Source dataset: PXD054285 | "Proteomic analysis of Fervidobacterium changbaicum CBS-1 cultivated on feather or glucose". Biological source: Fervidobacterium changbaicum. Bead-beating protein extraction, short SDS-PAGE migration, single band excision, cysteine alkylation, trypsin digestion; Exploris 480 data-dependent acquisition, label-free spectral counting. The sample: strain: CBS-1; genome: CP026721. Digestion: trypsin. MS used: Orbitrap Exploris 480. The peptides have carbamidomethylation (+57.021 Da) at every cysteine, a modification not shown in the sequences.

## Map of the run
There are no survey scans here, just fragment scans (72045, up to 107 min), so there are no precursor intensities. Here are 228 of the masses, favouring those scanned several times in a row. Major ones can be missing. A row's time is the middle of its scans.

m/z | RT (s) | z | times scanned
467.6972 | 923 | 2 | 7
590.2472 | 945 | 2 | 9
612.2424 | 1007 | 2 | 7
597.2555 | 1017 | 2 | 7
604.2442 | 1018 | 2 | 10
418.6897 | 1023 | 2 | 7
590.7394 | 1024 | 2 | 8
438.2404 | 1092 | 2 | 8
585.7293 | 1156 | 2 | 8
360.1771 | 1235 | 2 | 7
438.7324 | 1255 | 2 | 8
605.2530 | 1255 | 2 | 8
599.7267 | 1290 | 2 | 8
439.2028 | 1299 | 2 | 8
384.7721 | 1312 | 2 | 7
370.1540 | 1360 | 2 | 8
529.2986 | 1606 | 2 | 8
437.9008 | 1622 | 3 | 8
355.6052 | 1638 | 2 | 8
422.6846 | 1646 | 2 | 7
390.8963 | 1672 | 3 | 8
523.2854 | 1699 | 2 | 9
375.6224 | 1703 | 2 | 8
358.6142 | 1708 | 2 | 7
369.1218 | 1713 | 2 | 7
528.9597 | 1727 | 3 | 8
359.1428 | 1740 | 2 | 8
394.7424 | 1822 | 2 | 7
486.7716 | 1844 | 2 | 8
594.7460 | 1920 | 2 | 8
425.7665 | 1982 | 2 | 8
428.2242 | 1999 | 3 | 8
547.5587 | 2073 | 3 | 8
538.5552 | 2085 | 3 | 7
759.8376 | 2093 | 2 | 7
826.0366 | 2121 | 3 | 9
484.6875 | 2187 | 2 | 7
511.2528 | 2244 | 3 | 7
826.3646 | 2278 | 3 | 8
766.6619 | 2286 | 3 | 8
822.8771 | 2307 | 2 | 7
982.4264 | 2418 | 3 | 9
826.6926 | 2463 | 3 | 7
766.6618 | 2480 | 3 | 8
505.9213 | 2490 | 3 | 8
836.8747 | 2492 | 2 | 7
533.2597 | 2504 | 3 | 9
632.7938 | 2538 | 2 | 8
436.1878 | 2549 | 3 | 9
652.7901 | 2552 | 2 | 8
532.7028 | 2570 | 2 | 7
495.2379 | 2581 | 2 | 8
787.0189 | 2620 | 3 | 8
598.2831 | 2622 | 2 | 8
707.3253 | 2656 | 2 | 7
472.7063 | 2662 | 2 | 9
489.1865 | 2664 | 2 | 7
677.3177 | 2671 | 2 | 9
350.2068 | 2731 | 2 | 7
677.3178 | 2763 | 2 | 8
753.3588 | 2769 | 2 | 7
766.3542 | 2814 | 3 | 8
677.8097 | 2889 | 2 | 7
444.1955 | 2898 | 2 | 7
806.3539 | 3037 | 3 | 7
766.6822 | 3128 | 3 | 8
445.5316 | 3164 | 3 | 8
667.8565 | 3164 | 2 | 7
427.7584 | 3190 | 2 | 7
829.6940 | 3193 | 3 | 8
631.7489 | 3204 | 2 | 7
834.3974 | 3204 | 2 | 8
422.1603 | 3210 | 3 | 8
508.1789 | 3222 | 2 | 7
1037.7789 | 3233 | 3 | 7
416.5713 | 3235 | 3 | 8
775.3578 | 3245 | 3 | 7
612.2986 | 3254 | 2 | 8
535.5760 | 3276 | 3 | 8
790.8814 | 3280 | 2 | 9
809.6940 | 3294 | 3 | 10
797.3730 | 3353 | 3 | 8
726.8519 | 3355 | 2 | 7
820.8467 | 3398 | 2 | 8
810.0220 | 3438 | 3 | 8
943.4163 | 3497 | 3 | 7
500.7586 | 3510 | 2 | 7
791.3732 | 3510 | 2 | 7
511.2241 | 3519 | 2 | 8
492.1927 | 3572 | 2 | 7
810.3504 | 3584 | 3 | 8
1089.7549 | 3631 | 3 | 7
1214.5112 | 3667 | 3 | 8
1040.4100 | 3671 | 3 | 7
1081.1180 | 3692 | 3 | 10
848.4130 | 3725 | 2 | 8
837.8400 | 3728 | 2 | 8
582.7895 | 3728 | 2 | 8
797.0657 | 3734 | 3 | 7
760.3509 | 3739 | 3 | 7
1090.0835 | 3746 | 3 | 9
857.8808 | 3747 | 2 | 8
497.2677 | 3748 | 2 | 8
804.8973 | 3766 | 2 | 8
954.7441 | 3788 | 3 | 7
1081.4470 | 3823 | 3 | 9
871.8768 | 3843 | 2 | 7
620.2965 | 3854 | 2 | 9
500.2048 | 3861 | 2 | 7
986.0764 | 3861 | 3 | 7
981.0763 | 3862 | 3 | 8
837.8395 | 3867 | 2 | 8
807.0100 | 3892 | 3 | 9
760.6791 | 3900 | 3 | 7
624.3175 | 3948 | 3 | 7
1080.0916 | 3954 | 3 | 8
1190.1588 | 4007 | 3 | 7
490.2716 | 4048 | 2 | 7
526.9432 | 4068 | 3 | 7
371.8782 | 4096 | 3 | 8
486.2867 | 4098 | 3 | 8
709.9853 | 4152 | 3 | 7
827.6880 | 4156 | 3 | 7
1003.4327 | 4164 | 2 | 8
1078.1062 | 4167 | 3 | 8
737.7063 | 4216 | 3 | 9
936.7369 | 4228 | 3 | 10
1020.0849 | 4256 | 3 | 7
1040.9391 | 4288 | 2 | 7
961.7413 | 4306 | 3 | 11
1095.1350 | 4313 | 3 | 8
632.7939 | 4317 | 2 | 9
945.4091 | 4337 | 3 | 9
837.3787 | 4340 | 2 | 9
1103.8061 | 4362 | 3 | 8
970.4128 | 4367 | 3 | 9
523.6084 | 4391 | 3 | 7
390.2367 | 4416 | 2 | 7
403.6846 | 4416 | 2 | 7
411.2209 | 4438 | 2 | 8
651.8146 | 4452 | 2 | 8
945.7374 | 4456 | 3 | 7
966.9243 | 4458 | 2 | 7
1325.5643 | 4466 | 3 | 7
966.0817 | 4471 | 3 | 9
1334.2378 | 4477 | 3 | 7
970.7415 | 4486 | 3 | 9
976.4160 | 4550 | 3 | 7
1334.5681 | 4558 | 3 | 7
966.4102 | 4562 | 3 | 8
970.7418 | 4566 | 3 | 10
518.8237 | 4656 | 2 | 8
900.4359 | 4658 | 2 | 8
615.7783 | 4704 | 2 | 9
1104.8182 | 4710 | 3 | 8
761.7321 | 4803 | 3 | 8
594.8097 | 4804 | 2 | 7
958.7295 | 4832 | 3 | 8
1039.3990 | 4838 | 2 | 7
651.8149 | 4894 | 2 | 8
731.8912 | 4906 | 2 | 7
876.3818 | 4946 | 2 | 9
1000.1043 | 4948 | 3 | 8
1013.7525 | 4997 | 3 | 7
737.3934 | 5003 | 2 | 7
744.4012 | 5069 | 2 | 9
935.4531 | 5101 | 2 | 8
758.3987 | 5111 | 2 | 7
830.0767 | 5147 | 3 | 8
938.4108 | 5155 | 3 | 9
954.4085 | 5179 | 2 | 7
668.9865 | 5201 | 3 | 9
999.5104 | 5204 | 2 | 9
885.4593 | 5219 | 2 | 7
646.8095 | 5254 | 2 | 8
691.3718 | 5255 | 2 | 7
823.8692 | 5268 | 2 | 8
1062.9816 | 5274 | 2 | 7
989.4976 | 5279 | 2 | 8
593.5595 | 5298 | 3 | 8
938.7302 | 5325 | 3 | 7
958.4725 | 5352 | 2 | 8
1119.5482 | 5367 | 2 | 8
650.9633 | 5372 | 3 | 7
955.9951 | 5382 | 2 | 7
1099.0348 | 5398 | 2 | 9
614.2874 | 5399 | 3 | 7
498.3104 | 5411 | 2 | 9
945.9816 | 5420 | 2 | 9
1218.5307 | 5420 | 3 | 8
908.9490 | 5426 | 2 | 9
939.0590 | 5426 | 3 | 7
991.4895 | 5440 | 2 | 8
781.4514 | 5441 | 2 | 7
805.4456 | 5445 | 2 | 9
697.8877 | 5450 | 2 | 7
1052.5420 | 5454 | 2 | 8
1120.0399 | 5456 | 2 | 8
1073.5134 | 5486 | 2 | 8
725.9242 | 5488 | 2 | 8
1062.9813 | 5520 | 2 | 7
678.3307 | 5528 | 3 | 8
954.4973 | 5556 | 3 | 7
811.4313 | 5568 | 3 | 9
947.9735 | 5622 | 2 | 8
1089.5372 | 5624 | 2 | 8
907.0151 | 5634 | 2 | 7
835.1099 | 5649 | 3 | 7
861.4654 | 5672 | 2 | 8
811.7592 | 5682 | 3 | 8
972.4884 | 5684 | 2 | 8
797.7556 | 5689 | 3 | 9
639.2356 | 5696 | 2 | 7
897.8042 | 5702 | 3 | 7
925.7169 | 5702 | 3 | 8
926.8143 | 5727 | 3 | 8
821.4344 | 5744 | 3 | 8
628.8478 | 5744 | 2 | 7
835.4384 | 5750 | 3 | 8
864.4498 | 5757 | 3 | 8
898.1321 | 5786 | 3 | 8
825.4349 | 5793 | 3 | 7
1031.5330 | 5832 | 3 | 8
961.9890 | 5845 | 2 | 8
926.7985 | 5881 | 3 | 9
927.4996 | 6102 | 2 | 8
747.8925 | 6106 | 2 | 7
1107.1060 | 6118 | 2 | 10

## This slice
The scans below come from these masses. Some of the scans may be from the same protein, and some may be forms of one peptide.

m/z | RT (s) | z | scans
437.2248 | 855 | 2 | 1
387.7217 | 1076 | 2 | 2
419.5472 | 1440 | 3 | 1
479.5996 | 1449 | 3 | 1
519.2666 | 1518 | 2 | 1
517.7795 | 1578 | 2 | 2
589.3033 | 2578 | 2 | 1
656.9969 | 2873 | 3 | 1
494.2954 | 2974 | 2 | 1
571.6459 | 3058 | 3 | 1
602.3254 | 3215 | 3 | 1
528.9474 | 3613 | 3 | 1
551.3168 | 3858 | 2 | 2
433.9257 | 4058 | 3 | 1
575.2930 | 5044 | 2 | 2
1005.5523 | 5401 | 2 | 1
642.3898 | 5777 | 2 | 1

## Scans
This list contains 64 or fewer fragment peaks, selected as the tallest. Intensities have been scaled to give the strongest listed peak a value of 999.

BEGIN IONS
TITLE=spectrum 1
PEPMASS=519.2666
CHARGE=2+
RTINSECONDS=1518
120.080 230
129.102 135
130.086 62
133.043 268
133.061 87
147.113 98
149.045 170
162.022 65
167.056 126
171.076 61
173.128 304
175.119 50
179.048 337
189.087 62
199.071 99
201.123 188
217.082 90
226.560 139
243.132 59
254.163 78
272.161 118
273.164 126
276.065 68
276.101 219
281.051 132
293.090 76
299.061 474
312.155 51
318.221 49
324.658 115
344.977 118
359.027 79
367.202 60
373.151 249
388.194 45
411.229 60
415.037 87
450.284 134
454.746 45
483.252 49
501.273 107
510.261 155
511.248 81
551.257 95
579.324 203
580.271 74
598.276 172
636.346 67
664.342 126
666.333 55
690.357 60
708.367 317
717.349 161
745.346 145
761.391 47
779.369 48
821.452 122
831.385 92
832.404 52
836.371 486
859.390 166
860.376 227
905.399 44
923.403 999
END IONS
Interpretation: ESLEEFRK
Est. probability: 99%
From: Methyl-accepting chemotaxis protein (CBS1_04290, A0ABX5QRQ1)
Ion assignments: 147.11 [y1] | 450.28 [y3] | 579.32 [y4] | 708.37 [y5] | 821.45 [y6] | 411.23 [y6^2+] | 454.75 [y7^2+] | 217.08 [b2] | 129.10 [y1-H2O] | 130.09 [y1-NH3] | 690.36 [y5-H2O] | 199.07 [b2-H2O] | 312.16 [b3-H2O] | 189.09 [a2] | 510.26 [prec-H2O^2+] | 120.08 [imm. F]

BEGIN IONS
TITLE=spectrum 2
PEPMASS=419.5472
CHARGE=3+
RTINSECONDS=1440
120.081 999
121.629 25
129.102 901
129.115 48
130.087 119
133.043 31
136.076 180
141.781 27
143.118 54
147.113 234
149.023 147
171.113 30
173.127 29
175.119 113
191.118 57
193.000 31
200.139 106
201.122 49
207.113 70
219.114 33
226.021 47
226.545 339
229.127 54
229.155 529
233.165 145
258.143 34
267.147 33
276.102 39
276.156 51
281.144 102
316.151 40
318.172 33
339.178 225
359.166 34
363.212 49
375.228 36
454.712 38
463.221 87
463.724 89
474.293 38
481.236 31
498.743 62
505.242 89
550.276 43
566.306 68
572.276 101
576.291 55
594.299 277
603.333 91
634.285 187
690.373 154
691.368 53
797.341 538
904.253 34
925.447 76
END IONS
Interpretation: LFAKYEENSR
Est. probability: 99%
From: Methyl-accepting chemotaxis protein (CBS1_04290, A0ABX5QRQ1)
Ion assignments: 175.12 [y1] | 505.24 [y4] | 634.29 [y5] | 797.34 [y6] | 925.45 [y7] | 463.22 [y7^2+] | 498.74 [y8^2+] | 572.28 [y9^2+] | 359.17 [y3-NH3] | 454.71 [y7-NH3^2+] | 233.17 [a2] | 120.08 [imm. F] | 129.12 [imm. R] | 136.08 [imm. Y] | 463.72 [y7^2+ isotope]

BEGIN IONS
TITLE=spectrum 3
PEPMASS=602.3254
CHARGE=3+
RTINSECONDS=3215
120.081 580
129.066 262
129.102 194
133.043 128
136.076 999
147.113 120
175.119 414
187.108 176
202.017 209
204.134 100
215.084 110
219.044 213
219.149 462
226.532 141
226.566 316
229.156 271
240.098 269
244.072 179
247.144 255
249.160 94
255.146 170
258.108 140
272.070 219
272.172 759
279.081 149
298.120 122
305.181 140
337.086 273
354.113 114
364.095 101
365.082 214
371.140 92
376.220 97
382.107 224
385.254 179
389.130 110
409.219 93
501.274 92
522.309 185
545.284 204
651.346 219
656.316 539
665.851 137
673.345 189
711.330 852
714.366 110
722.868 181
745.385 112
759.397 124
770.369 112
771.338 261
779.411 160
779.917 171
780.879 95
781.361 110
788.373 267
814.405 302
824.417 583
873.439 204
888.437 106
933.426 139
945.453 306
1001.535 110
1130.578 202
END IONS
Interpretation: VFLNSIEKQQEAIER at M+1
Est. probability: 99%
From: Methyl-accepting chemotaxis protein (CBS1_04290, A0ABX5QRQ1)
Ion assignments: 175.12 [y1] | 745.39 [y6] | 873.44 [y7] | 1001.54 [y8] | 501.27 [y8^2+] | 1130.58 [y9] | 665.85 [y11^2+] | 722.87 [y12^2+] | 779.41 [y13^2+] | 247.14 [b2] | 714.37 [y12-NH3^2+] | 219.15 [a2] | 120.08 [imm. F] | 779.92 [y13^2+ isotope]

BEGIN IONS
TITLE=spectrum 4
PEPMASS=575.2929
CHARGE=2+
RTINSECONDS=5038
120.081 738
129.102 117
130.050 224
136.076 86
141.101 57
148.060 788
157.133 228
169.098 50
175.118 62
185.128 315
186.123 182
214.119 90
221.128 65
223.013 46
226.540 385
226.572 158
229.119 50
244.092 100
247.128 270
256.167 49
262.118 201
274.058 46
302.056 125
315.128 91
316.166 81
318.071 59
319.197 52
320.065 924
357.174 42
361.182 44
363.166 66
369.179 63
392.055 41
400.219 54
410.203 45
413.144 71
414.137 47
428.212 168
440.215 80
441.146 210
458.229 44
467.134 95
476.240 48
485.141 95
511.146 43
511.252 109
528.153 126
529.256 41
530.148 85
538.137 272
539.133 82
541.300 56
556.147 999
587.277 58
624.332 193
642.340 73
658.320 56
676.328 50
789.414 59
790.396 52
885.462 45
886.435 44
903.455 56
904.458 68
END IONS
Interpretation: IAAGDLTFNVE
Est. probability: 99%
From: Methyl-accepting chemotaxis protein (CBS1_04290, A0ABX5QRQ1)
Ion assignments: 148.06 [y1] | 247.13 [y2] | 185.13 [b2] | 256.17 [b3] | 428.21 [b5] | 541.30 [b6] | 642.34 [b7] | 789.41 [b8] | 903.46 [b9] | 130.05 [y1-H2O] | 229.12 [y2-H2O] | 410.20 [b5-H2O] | 624.33 [b7-H2O] | 886.44 [b9-NH3] | 157.13 [a2] | 400.22 [a5] | 244.09 [AGD internal] | 315.13 [AAGD internal] | 357.17 [AGDL internal] | 363.17 [TFN internal] | 120.08 [imm. F]

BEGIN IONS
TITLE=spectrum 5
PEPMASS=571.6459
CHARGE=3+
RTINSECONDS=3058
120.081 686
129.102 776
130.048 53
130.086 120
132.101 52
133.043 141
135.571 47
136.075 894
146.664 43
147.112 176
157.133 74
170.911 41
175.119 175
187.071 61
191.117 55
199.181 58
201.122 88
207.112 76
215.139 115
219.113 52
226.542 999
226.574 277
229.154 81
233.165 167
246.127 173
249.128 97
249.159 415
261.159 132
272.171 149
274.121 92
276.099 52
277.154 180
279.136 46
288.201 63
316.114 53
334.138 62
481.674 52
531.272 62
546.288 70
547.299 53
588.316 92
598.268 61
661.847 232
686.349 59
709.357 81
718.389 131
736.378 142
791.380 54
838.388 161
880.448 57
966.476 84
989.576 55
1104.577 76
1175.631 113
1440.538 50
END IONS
Interpretation: KLTTGFVKEYEELR
Est. probability: 95%
From: Methyl-accepting chemotaxis protein (CBS1_04290, A0ABX5QRQ1)
Ion assignments: 175.12 [y1] | 288.20 [y2] | 546.29 [y4] | 709.36 [y5] | 838.39 [y6] | 966.48 [y7] | 736.38 [y12^2+] | 120.08 [imm. F] | 136.08 [imm. Y]

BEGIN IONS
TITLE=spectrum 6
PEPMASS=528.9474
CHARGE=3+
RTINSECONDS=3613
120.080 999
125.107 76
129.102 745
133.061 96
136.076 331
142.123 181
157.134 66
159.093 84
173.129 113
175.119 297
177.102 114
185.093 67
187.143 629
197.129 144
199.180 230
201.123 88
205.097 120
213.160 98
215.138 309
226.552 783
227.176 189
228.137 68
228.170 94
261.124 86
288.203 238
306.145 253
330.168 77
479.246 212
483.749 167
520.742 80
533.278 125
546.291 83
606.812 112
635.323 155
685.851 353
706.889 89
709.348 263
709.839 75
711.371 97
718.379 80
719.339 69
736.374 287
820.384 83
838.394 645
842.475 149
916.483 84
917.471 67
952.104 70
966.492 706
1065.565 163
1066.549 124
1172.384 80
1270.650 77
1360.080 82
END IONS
Against scan 5, the neutral mass is about 128.10 Da lighter. Shared peaks include scan 5's y1, y2, y4, y5, y6, y7 and y12^2+.
Interpretation: LTTGFVKEYEELR
Est. probability: 99%
From: Methyl-accepting chemotaxis protein (CBS1_04290, A0ABX5QRQ1)
Ion assignments: 175.12 [y1] | 288.20 [y2] | 546.29 [y4] | 709.35 [y5] | 838.39 [y6] | 966.49 [y7] | 483.75 [y7^2+] | 1065.57 [y8] | 533.28 [y8^2+] | 606.81 [y9^2+] | 635.32 [y10^2+] | 685.85 [y11^2+] | 736.37 [y12^2+] | 215.14 [b2] | 820.38 [y6-H2O] | 197.13 [b2-H2O] | 187.14 [a2] | 177.10 [GF-CO internal] | 205.10 [GF internal] | 228.17 [VK internal] | 306.15 [TGF internal] | 120.08 [imm. F] | 136.08 [imm. Y]

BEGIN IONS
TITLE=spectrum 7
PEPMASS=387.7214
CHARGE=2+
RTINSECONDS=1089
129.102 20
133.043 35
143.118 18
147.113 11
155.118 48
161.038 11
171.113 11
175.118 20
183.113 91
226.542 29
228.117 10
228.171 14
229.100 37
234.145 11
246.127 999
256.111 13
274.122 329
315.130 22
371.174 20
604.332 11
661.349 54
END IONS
Interpretation: IGEQISK
Est. probability: 90%
From: Methyl-accepting chemotaxis protein (CBS1_04290, A0ABX5QRQ1)
Ion assignments: 147.11 [y1] | 234.15 [y2] | 604.33 [y5] | 661.35 [y6] | 171.11 [b2] | 129.10 [y1-H2O] | 143.12 [a2]

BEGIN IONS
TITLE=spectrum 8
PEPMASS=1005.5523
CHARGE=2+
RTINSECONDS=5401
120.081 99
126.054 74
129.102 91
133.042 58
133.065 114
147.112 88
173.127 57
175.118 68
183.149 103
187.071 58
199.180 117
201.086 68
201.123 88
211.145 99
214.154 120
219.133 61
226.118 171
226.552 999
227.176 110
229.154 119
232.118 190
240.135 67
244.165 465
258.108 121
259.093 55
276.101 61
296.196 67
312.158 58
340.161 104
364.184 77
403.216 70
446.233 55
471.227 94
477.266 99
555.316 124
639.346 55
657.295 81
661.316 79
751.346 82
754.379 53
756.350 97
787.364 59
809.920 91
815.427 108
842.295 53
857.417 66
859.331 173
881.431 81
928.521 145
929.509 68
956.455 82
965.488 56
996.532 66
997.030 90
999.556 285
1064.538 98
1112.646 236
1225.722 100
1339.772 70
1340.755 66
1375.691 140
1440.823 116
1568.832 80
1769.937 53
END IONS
Interpretation: QIAEQTNLLALNAAIEAAR
Est. probability: 99%
From: Methyl-accepting chemotaxis protein (CBS1_04290, A0ABX5QRQ1)
Ion assignments: 175.12 [y1] | 446.23 [y4] | 815.43 [y8] | 928.52 [y9] | 999.56 [y10] | 1112.65 [y11] | 1225.72 [y12] | 1339.77 [y13] | 1440.82 [y14] | 881.43 [b8-NH3] | 214.15 [a2] | 996.53 [prec-H2O^2+] | 997.03 [prec-NH3^2+]

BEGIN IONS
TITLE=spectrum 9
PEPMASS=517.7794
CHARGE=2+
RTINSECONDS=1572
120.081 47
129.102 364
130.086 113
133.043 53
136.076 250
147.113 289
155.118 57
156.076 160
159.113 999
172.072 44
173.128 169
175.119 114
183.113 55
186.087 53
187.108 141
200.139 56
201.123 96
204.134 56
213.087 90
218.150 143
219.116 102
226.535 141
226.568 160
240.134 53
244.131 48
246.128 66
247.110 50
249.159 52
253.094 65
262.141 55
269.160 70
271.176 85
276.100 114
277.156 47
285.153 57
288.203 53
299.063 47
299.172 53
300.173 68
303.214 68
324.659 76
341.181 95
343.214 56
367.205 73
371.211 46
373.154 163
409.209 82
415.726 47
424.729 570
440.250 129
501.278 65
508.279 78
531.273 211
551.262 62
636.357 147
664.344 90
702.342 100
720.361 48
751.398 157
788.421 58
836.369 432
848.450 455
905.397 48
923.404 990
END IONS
Interpretation: SVPDKVFDK
Est. probability: 99%
From: Methyl-accepting chemotaxis protein (CBS1_04290, A0ABX5QRQ1)
Ion assignments: 147.11 [y1] | 262.14 [y2] | 409.21 [y3] | 508.28 [y4] | 751.40 [y6] | 848.45 [y7] | 424.73 [y7^2+] | 187.11 [b2] | 129.10 [y1-H2O] | 130.09 [y1-NH3] | 244.13 [y2-H2O] | 246.13 [y4-NH3^2+] | 415.73 [y7-H2O^2+] | 159.11 [a2] | 341.18 [PDK internal] | 440.25 [VPDK internal] | 702.34 [PDKVFD internal] | 120.08 [imm. F]

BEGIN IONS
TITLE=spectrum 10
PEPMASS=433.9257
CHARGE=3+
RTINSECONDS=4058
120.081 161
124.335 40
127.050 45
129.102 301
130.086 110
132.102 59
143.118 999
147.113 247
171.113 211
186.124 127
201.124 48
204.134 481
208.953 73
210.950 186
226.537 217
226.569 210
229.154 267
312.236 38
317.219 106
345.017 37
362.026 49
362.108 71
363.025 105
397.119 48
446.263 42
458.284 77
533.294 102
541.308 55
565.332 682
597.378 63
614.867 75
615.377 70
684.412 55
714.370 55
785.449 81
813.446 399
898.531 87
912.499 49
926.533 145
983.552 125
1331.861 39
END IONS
Interpretation: AVVDRLISEIGK
Est. probability: 99%
From: Methyl-accepting chemotaxis protein (CBS1_04290, A0ABX5QRQ1)
Ion assignments: 147.11 [y1] | 204.13 [y2] | 317.22 [y3] | 446.26 [y4] | 533.29 [y5] | 458.28 [y8^2+] | 565.33 [y10^2+] | 614.87 [y11^2+] | 171.11 [b2] | 541.31 [b5] | 983.55 [b9] | 129.10 [y1-H2O] | 130.09 [y1-NH3] | 186.12 [y2-H2O] | 898.53 [y8-NH3] | 143.12 [a2] | 201.12 [IS internal]

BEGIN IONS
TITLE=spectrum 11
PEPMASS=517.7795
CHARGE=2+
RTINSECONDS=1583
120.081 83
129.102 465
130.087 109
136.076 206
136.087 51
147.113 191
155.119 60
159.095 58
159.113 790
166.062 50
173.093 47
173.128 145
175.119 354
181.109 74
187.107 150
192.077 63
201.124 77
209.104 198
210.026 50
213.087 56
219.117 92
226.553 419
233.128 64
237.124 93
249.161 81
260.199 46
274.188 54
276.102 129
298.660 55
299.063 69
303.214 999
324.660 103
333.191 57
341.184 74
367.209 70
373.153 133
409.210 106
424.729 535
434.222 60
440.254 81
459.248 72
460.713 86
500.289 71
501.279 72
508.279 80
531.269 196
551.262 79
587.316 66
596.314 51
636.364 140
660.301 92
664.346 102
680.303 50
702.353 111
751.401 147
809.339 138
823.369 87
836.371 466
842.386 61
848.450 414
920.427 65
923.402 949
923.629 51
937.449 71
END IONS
Same precursor as scan 9 and at about the same time. Recurring here: that scan's b2, y1, y3, y4, y6, y7 and y7^2+.
Interpretation: SVPDKVFDK
Est. probability: 99%
From: Methyl-accepting chemotaxis protein (CBS1_04290, A0ABX5QRQ1)
Ion assignments: 147.11 [y1] | 409.21 [y3] | 508.28 [y4] | 636.36 [y5] | 751.40 [y6] | 848.45 [y7] | 424.73 [y7^2+] | 187.11 [b2] | 129.10 [y1-H2O] | 130.09 [y1-NH3] | 159.11 [a2] | 341.18 [PDK internal] | 587.32 [PDKVF internal] | 120.08 [imm. F]

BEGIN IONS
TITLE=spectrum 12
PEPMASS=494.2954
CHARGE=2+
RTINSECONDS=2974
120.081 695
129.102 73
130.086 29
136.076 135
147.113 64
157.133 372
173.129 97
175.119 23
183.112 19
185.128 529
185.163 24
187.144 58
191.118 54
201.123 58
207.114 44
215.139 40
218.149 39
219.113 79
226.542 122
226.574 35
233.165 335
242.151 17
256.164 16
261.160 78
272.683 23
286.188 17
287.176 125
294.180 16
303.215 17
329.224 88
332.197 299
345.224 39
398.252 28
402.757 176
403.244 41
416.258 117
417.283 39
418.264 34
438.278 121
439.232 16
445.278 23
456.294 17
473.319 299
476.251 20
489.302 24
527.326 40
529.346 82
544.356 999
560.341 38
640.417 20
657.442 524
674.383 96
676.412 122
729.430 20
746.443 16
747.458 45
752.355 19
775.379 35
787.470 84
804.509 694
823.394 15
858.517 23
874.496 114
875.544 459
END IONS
Interpretation: ISINAASLAK
Est. probability: 90%
From: Methyl-accepting chemotaxis protein (CBS1_04290, A0ABX5QRQ1)
Ion assignments: 147.11 [y1] | 218.15 [y2] | 418.26 [y4] | 489.30 [y5] | 560.34 [y6] | 674.38 [y7] | 787.47 [y8] | 874.50 [y9] | 201.12 [b2] | 129.10 [y1-H2O] | 130.09 [y1-NH3] | 183.11 [b2-H2O] | 173.13 [a2]
Apparently also in the isolation window: IAFIAGLRK, charge 2, m/z 494.82; its peaks: 185.13 [b2] | 303.22 [y2] | 332.20 [b3] | 445.28 [b4] | 473.32 [y4] | 544.36 [y5] | 657.44 [y6] | 804.51 [y7] | 875.54 [y8]

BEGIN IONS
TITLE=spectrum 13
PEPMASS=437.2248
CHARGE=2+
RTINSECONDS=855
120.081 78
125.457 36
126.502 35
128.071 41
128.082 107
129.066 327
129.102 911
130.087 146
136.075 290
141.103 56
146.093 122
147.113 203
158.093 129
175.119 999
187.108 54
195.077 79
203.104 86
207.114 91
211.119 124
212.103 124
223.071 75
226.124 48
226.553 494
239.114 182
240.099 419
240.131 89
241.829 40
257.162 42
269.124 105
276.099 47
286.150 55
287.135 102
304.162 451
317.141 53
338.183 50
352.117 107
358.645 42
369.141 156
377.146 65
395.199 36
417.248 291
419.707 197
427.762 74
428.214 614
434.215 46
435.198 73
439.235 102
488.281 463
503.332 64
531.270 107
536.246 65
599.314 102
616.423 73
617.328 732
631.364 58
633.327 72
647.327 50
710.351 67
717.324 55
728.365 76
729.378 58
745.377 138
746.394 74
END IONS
Interpretation: QQEAIER
Est. probability: 99%
From: Methyl-accepting chemotaxis protein (CBS1_04290, A0ABX5QRQ1)
Ion assignments: 175.12 [y1] | 304.16 [y2] | 417.25 [y3] | 488.28 [y4] | 617.33 [y5] | 745.38 [y6] | 158.09 [y1-NH3] | 286.15 [y2-H2O] | 287.14 [y2-NH3] | 599.31 [y5-H2O] | 728.37 [y6-NH3] | 239.11 [b2-H2O] | 240.10 [b2-NH3] | 369.14 [b3-NH3] | 428.21 [prec-H2O^2+]

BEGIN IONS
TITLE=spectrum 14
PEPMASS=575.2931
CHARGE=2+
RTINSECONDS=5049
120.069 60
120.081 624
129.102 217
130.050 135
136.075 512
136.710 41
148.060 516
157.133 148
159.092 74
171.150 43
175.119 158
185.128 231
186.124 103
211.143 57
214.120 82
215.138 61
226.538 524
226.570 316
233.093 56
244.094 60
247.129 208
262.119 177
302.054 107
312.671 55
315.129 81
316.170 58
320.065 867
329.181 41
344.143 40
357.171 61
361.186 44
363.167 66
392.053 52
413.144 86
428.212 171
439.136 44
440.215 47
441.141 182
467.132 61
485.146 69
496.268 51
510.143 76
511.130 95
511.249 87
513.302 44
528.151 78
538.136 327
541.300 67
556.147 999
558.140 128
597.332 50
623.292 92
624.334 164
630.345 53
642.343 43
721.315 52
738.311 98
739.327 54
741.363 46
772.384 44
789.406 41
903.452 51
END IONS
Same precursor as scan 4 and at about the same time. Shared peaks include that scan's b2, b5, b6, b7, b8, b9, y1 and y2.
Interpretation: IAAGDLTFNVE
Est. probability: 99%
From: Methyl-accepting chemotaxis protein (CBS1_04290, A0ABX5QRQ1)
Ion assignments: 148.06 [y1] | 247.13 [y2] | 185.13 [b2] | 428.21 [b5] | 541.30 [b6] | 642.34 [b7] | 789.41 [b8] | 903.45 [b9] | 130.05 [y1-H2O] | 344.14 [y3-NH3] | 624.33 [b7-H2O] | 157.13 [a2] | 513.30 [a6] | 244.09 [AGD internal] | 315.13 [AAGD internal] | 361.19 [FNV internal] | 363.17 [TFN internal] | 120.08 [imm. F]

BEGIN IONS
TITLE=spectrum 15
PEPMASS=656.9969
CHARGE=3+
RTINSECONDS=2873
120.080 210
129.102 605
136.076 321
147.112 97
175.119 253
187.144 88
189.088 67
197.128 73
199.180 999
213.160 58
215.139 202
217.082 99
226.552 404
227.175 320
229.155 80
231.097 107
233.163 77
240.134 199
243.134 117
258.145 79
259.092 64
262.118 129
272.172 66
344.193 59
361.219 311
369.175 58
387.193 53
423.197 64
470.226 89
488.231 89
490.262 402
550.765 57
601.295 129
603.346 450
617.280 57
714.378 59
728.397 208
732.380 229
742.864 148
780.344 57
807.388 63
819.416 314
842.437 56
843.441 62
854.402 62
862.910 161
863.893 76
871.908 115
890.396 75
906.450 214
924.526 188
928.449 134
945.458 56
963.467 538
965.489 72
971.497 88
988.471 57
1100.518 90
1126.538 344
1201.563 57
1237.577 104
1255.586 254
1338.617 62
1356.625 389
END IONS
Interpretation: ILEEKTEYGSSELESVR
Est. probability: 99%
From: Methyl-accepting chemotaxis protein (CBS1_04290, A0ABX5QRQ1)
Ion assignments: 175.12 [y1] | 361.22 [y3] | 490.26 [y4] | 603.35 [y5] | 732.38 [y6] | 819.42 [y7] | 906.45 [y8] | 963.47 [y9] | 1126.54 [y10] | 1255.59 [y11] | 1356.63 [y12] | 742.86 [y13^2+] | 807.39 [y14^2+] | 871.91 [y15^2+] | 928.45 [y16^2+] | 227.18 [b2] | 843.44 [b7] | 344.19 [y3-NH3] | 714.38 [y6-H2O] | 945.46 [y9-H2O] | 1338.62 [y12-H2O] | 862.91 [y15-H2O^2+] | 199.18 [a2] | 189.09 [SE-CO internal] | 215.14 [LE-CO internal] | 217.08 [SE internal] | 231.10 [TE internal] | 240.13 [EK-H2O internal] | 243.13 [LE internal] | 258.15 [EK internal] | 259.09 [EE internal] | 488.23 [EEKT internal] | 136.08 [imm. Y]

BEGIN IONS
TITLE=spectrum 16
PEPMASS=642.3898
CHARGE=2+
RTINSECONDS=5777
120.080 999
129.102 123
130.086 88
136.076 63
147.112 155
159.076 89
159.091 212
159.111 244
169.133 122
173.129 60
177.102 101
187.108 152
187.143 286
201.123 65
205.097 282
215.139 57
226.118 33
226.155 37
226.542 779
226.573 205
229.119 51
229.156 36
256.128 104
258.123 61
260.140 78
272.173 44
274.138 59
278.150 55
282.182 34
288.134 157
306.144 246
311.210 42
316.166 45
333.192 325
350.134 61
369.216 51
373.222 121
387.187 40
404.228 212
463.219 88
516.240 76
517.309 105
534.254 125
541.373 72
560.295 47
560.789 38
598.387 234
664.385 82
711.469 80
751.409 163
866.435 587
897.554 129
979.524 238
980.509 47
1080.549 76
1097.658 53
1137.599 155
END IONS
Interpretation: SVSLWIGPALLK
Est. probability: 99%
From: Methyl-accepting chemotaxis protein (CBS1_04290, A0ABX5QRQ1)
Ion assignments: 147.11 [y1] | 541.37 [y5] | 598.39 [y6] | 711.47 [y7] | 897.55 [y8] | 1097.66 [y10] | 187.11 [b2] | 274.14 [b3] | 129.10 [y1-H2O] | 130.09 [y1-NH3] | 256.13 [b3-H2O] | 369.22 [b4-H2O] | 159.11 [a2] | 159.09 [imm. W]

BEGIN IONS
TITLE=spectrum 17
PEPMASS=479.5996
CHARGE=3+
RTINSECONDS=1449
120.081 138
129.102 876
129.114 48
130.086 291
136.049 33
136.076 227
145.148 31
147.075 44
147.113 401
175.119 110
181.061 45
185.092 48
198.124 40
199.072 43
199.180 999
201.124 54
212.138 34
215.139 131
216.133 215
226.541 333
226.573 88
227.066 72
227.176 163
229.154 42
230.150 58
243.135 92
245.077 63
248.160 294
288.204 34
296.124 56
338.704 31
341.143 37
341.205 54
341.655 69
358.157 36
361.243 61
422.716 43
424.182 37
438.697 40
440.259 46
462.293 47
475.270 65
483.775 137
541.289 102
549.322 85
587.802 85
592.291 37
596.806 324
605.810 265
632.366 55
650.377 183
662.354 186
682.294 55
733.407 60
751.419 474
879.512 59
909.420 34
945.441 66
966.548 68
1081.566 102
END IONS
Interpretation: LIEDSKTTSTLTK
Est. probability: 99%
From: Methyl-accepting chemotaxis protein (CBS1_04290, A0ABX5QRQ1)
Ion assignments: 147.11 [y1] | 248.16 [y2] | 361.24 [y3] | 462.29 [y4] | 549.32 [y5] | 650.38 [y6] | 751.42 [y7] | 879.51 [y8] | 440.26 [y8^2+] | 966.55 [y9] | 483.78 [y9^2+] | 1081.57 [y10] | 541.29 [y10^2+] | 605.81 [y11^2+] | 662.35 [y12^2+] | 227.18 [b2] | 129.10 [y1-H2O] | 130.09 [y1-NH3] | 230.15 [y2-H2O] | 632.37 [y6-H2O] | 733.41 [y7-H2O] | 475.27 [y9-NH3^2+] | 596.81 [y11-H2O^2+] | 199.18 [a2] | 198.12 [SK-H2O internal] | 215.14 [TL internal] | 216.13 [SK internal] | 227.07 [ED-H2O internal] | 243.14 [IE internal] | 245.08 [ED internal]

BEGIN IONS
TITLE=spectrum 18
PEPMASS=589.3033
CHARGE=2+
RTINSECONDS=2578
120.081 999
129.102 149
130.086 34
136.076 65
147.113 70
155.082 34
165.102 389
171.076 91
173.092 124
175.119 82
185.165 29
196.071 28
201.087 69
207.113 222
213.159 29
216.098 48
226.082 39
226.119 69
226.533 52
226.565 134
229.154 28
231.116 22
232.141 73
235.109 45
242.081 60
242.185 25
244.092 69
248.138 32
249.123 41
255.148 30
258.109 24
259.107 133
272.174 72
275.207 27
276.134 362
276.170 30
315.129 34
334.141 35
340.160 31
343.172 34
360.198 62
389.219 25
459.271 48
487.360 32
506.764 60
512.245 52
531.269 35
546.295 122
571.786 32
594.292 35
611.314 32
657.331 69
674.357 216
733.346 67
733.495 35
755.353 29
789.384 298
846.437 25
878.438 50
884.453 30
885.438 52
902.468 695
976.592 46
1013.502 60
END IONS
Interpretation: FQLDQSVQGR
Est. probability: 99%
From: Methyl-accepting chemotaxis protein (CBS1_04290, A0ABX5QRQ1)
Ion assignments: 175.12 [y1] | 232.14 [y2] | 360.20 [y3] | 459.27 [y4] | 546.30 [y5] | 674.36 [y6] | 789.38 [y7] | 902.47 [y8] | 276.13 [b2] | 389.22 [b3] | 343.17 [y3-NH3] | 657.33 [y6-NH3] | 884.45 [y8-H2O] | 885.44 [y8-NH3] | 1013.50 [y9-NH3] | 506.76 [y9-H2O^2+] | 259.11 [b2-NH3] | 248.14 [a2] | 216.10 [QS internal] | 244.09 [DQ internal] | 120.08 [imm. F]

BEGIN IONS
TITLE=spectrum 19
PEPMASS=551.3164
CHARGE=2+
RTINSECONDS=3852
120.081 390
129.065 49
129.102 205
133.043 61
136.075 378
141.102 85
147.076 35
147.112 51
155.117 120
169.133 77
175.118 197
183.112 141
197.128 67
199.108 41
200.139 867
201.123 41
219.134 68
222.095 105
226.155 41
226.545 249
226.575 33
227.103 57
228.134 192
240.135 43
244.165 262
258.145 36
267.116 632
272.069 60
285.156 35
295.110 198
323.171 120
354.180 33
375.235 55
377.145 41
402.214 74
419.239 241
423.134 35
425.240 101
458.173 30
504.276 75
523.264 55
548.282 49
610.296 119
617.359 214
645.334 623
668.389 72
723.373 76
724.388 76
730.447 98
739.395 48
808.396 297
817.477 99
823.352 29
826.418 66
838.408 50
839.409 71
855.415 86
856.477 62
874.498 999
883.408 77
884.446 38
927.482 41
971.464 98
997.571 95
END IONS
Interpretation: NIGSIIETVR
Est. probability: 99%
From: Methyl-accepting chemotaxis protein (CBS1_04290, A0ABX5QRQ1)
Ion assignments: 175.12 [y1] | 375.24 [y3] | 504.28 [y4] | 617.36 [y5] | 730.45 [y6] | 817.48 [y7] | 874.50 [y8] | 228.13 [b2] | 285.16 [b3] | 354.18 [b4-H2O] | 200.14 [a2] | 240.14 [IGS-H2O internal] | 258.15 [IGS internal]
Apparently also in the isolation window: MYYPEPFR, charge 2, m/z 551.75; its peaks: 295.11 [b2] | 419.24 [y3] | 458.17 [b3] | 548.28 [y4] | 645.33 [y5] | 808.40 [y6] | 971.46 [y7]

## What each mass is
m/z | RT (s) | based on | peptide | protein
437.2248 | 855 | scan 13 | QQEAIER | Methyl-accepting chemotaxis protein (A0ABX5QRQ1)
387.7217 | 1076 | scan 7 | IGEQISK | Methyl-accepting chemotaxis protein (A0ABX5QRQ1)
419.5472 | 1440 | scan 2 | LFAKYEENSR | Methyl-accepting chemotaxis protein (A0ABX5QRQ1)
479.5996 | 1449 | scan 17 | LIEDSKTTSTLTK | Methyl-accepting chemotaxis protein (A0ABX5QRQ1)
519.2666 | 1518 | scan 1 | ESLEEFRK | Methyl-accepting chemotaxis protein (A0ABX5QRQ1)
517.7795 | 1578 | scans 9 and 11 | SVPDKVFDK | Methyl-accepting chemotaxis protein (A0ABX5QRQ1)
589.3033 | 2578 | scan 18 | FQLDQSVQGR | Methyl-accepting chemotaxis protein (A0ABX5QRQ1)
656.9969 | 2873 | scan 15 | ILEEKTEYGSSELESVR | Methyl-accepting chemotaxis protein (A0ABX5QRQ1)
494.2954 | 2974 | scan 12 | ISINAASLAK | Methyl-accepting chemotaxis protein (A0ABX5QRQ1)
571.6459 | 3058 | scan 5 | KLTTGFVKEYEELR | Methyl-accepting chemotaxis protein (A0ABX5QRQ1)
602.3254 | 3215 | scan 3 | VFLNSIEKQQEAIER at M+1 | Methyl-accepting chemotaxis protein (A0ABX5QRQ1)
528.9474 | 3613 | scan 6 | LTTGFVKEYEELR | Methyl-accepting chemotaxis protein (A0ABX5QRQ1)
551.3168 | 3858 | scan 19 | NIGSIIETVR | Methyl-accepting chemotaxis protein (A0ABX5QRQ1)
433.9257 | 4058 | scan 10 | AVVDRLISEIGK | Methyl-accepting chemotaxis protein (A0ABX5QRQ1)
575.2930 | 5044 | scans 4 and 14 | IAAGDLTFNVE | Methyl-accepting chemotaxis protein (A0ABX5QRQ1)
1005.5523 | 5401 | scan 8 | QIAEQTNLLALNAAIEAAR | Methyl-accepting chemotaxis protein (A0ABX5QRQ1)
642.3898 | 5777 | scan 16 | SVSLWIGPALLK | Methyl-accepting chemotaxis protein (A0ABX5QRQ1)

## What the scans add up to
- Scans 1, 2, 3, 4, 5, 6, 7, 8, 9, 10, 11, 12, 13, 14, 15, 16, 17, 18 and 19: 17 peptides of Methyl-accepting chemotaxis protein (CBS1_04290, A0ABX5QRQ1). These scans cover residues 144-152, 167-178, 184-193, 230-240, 264-309, 334-374, 386-414, 548-554 and 557-568 of its 571 residues.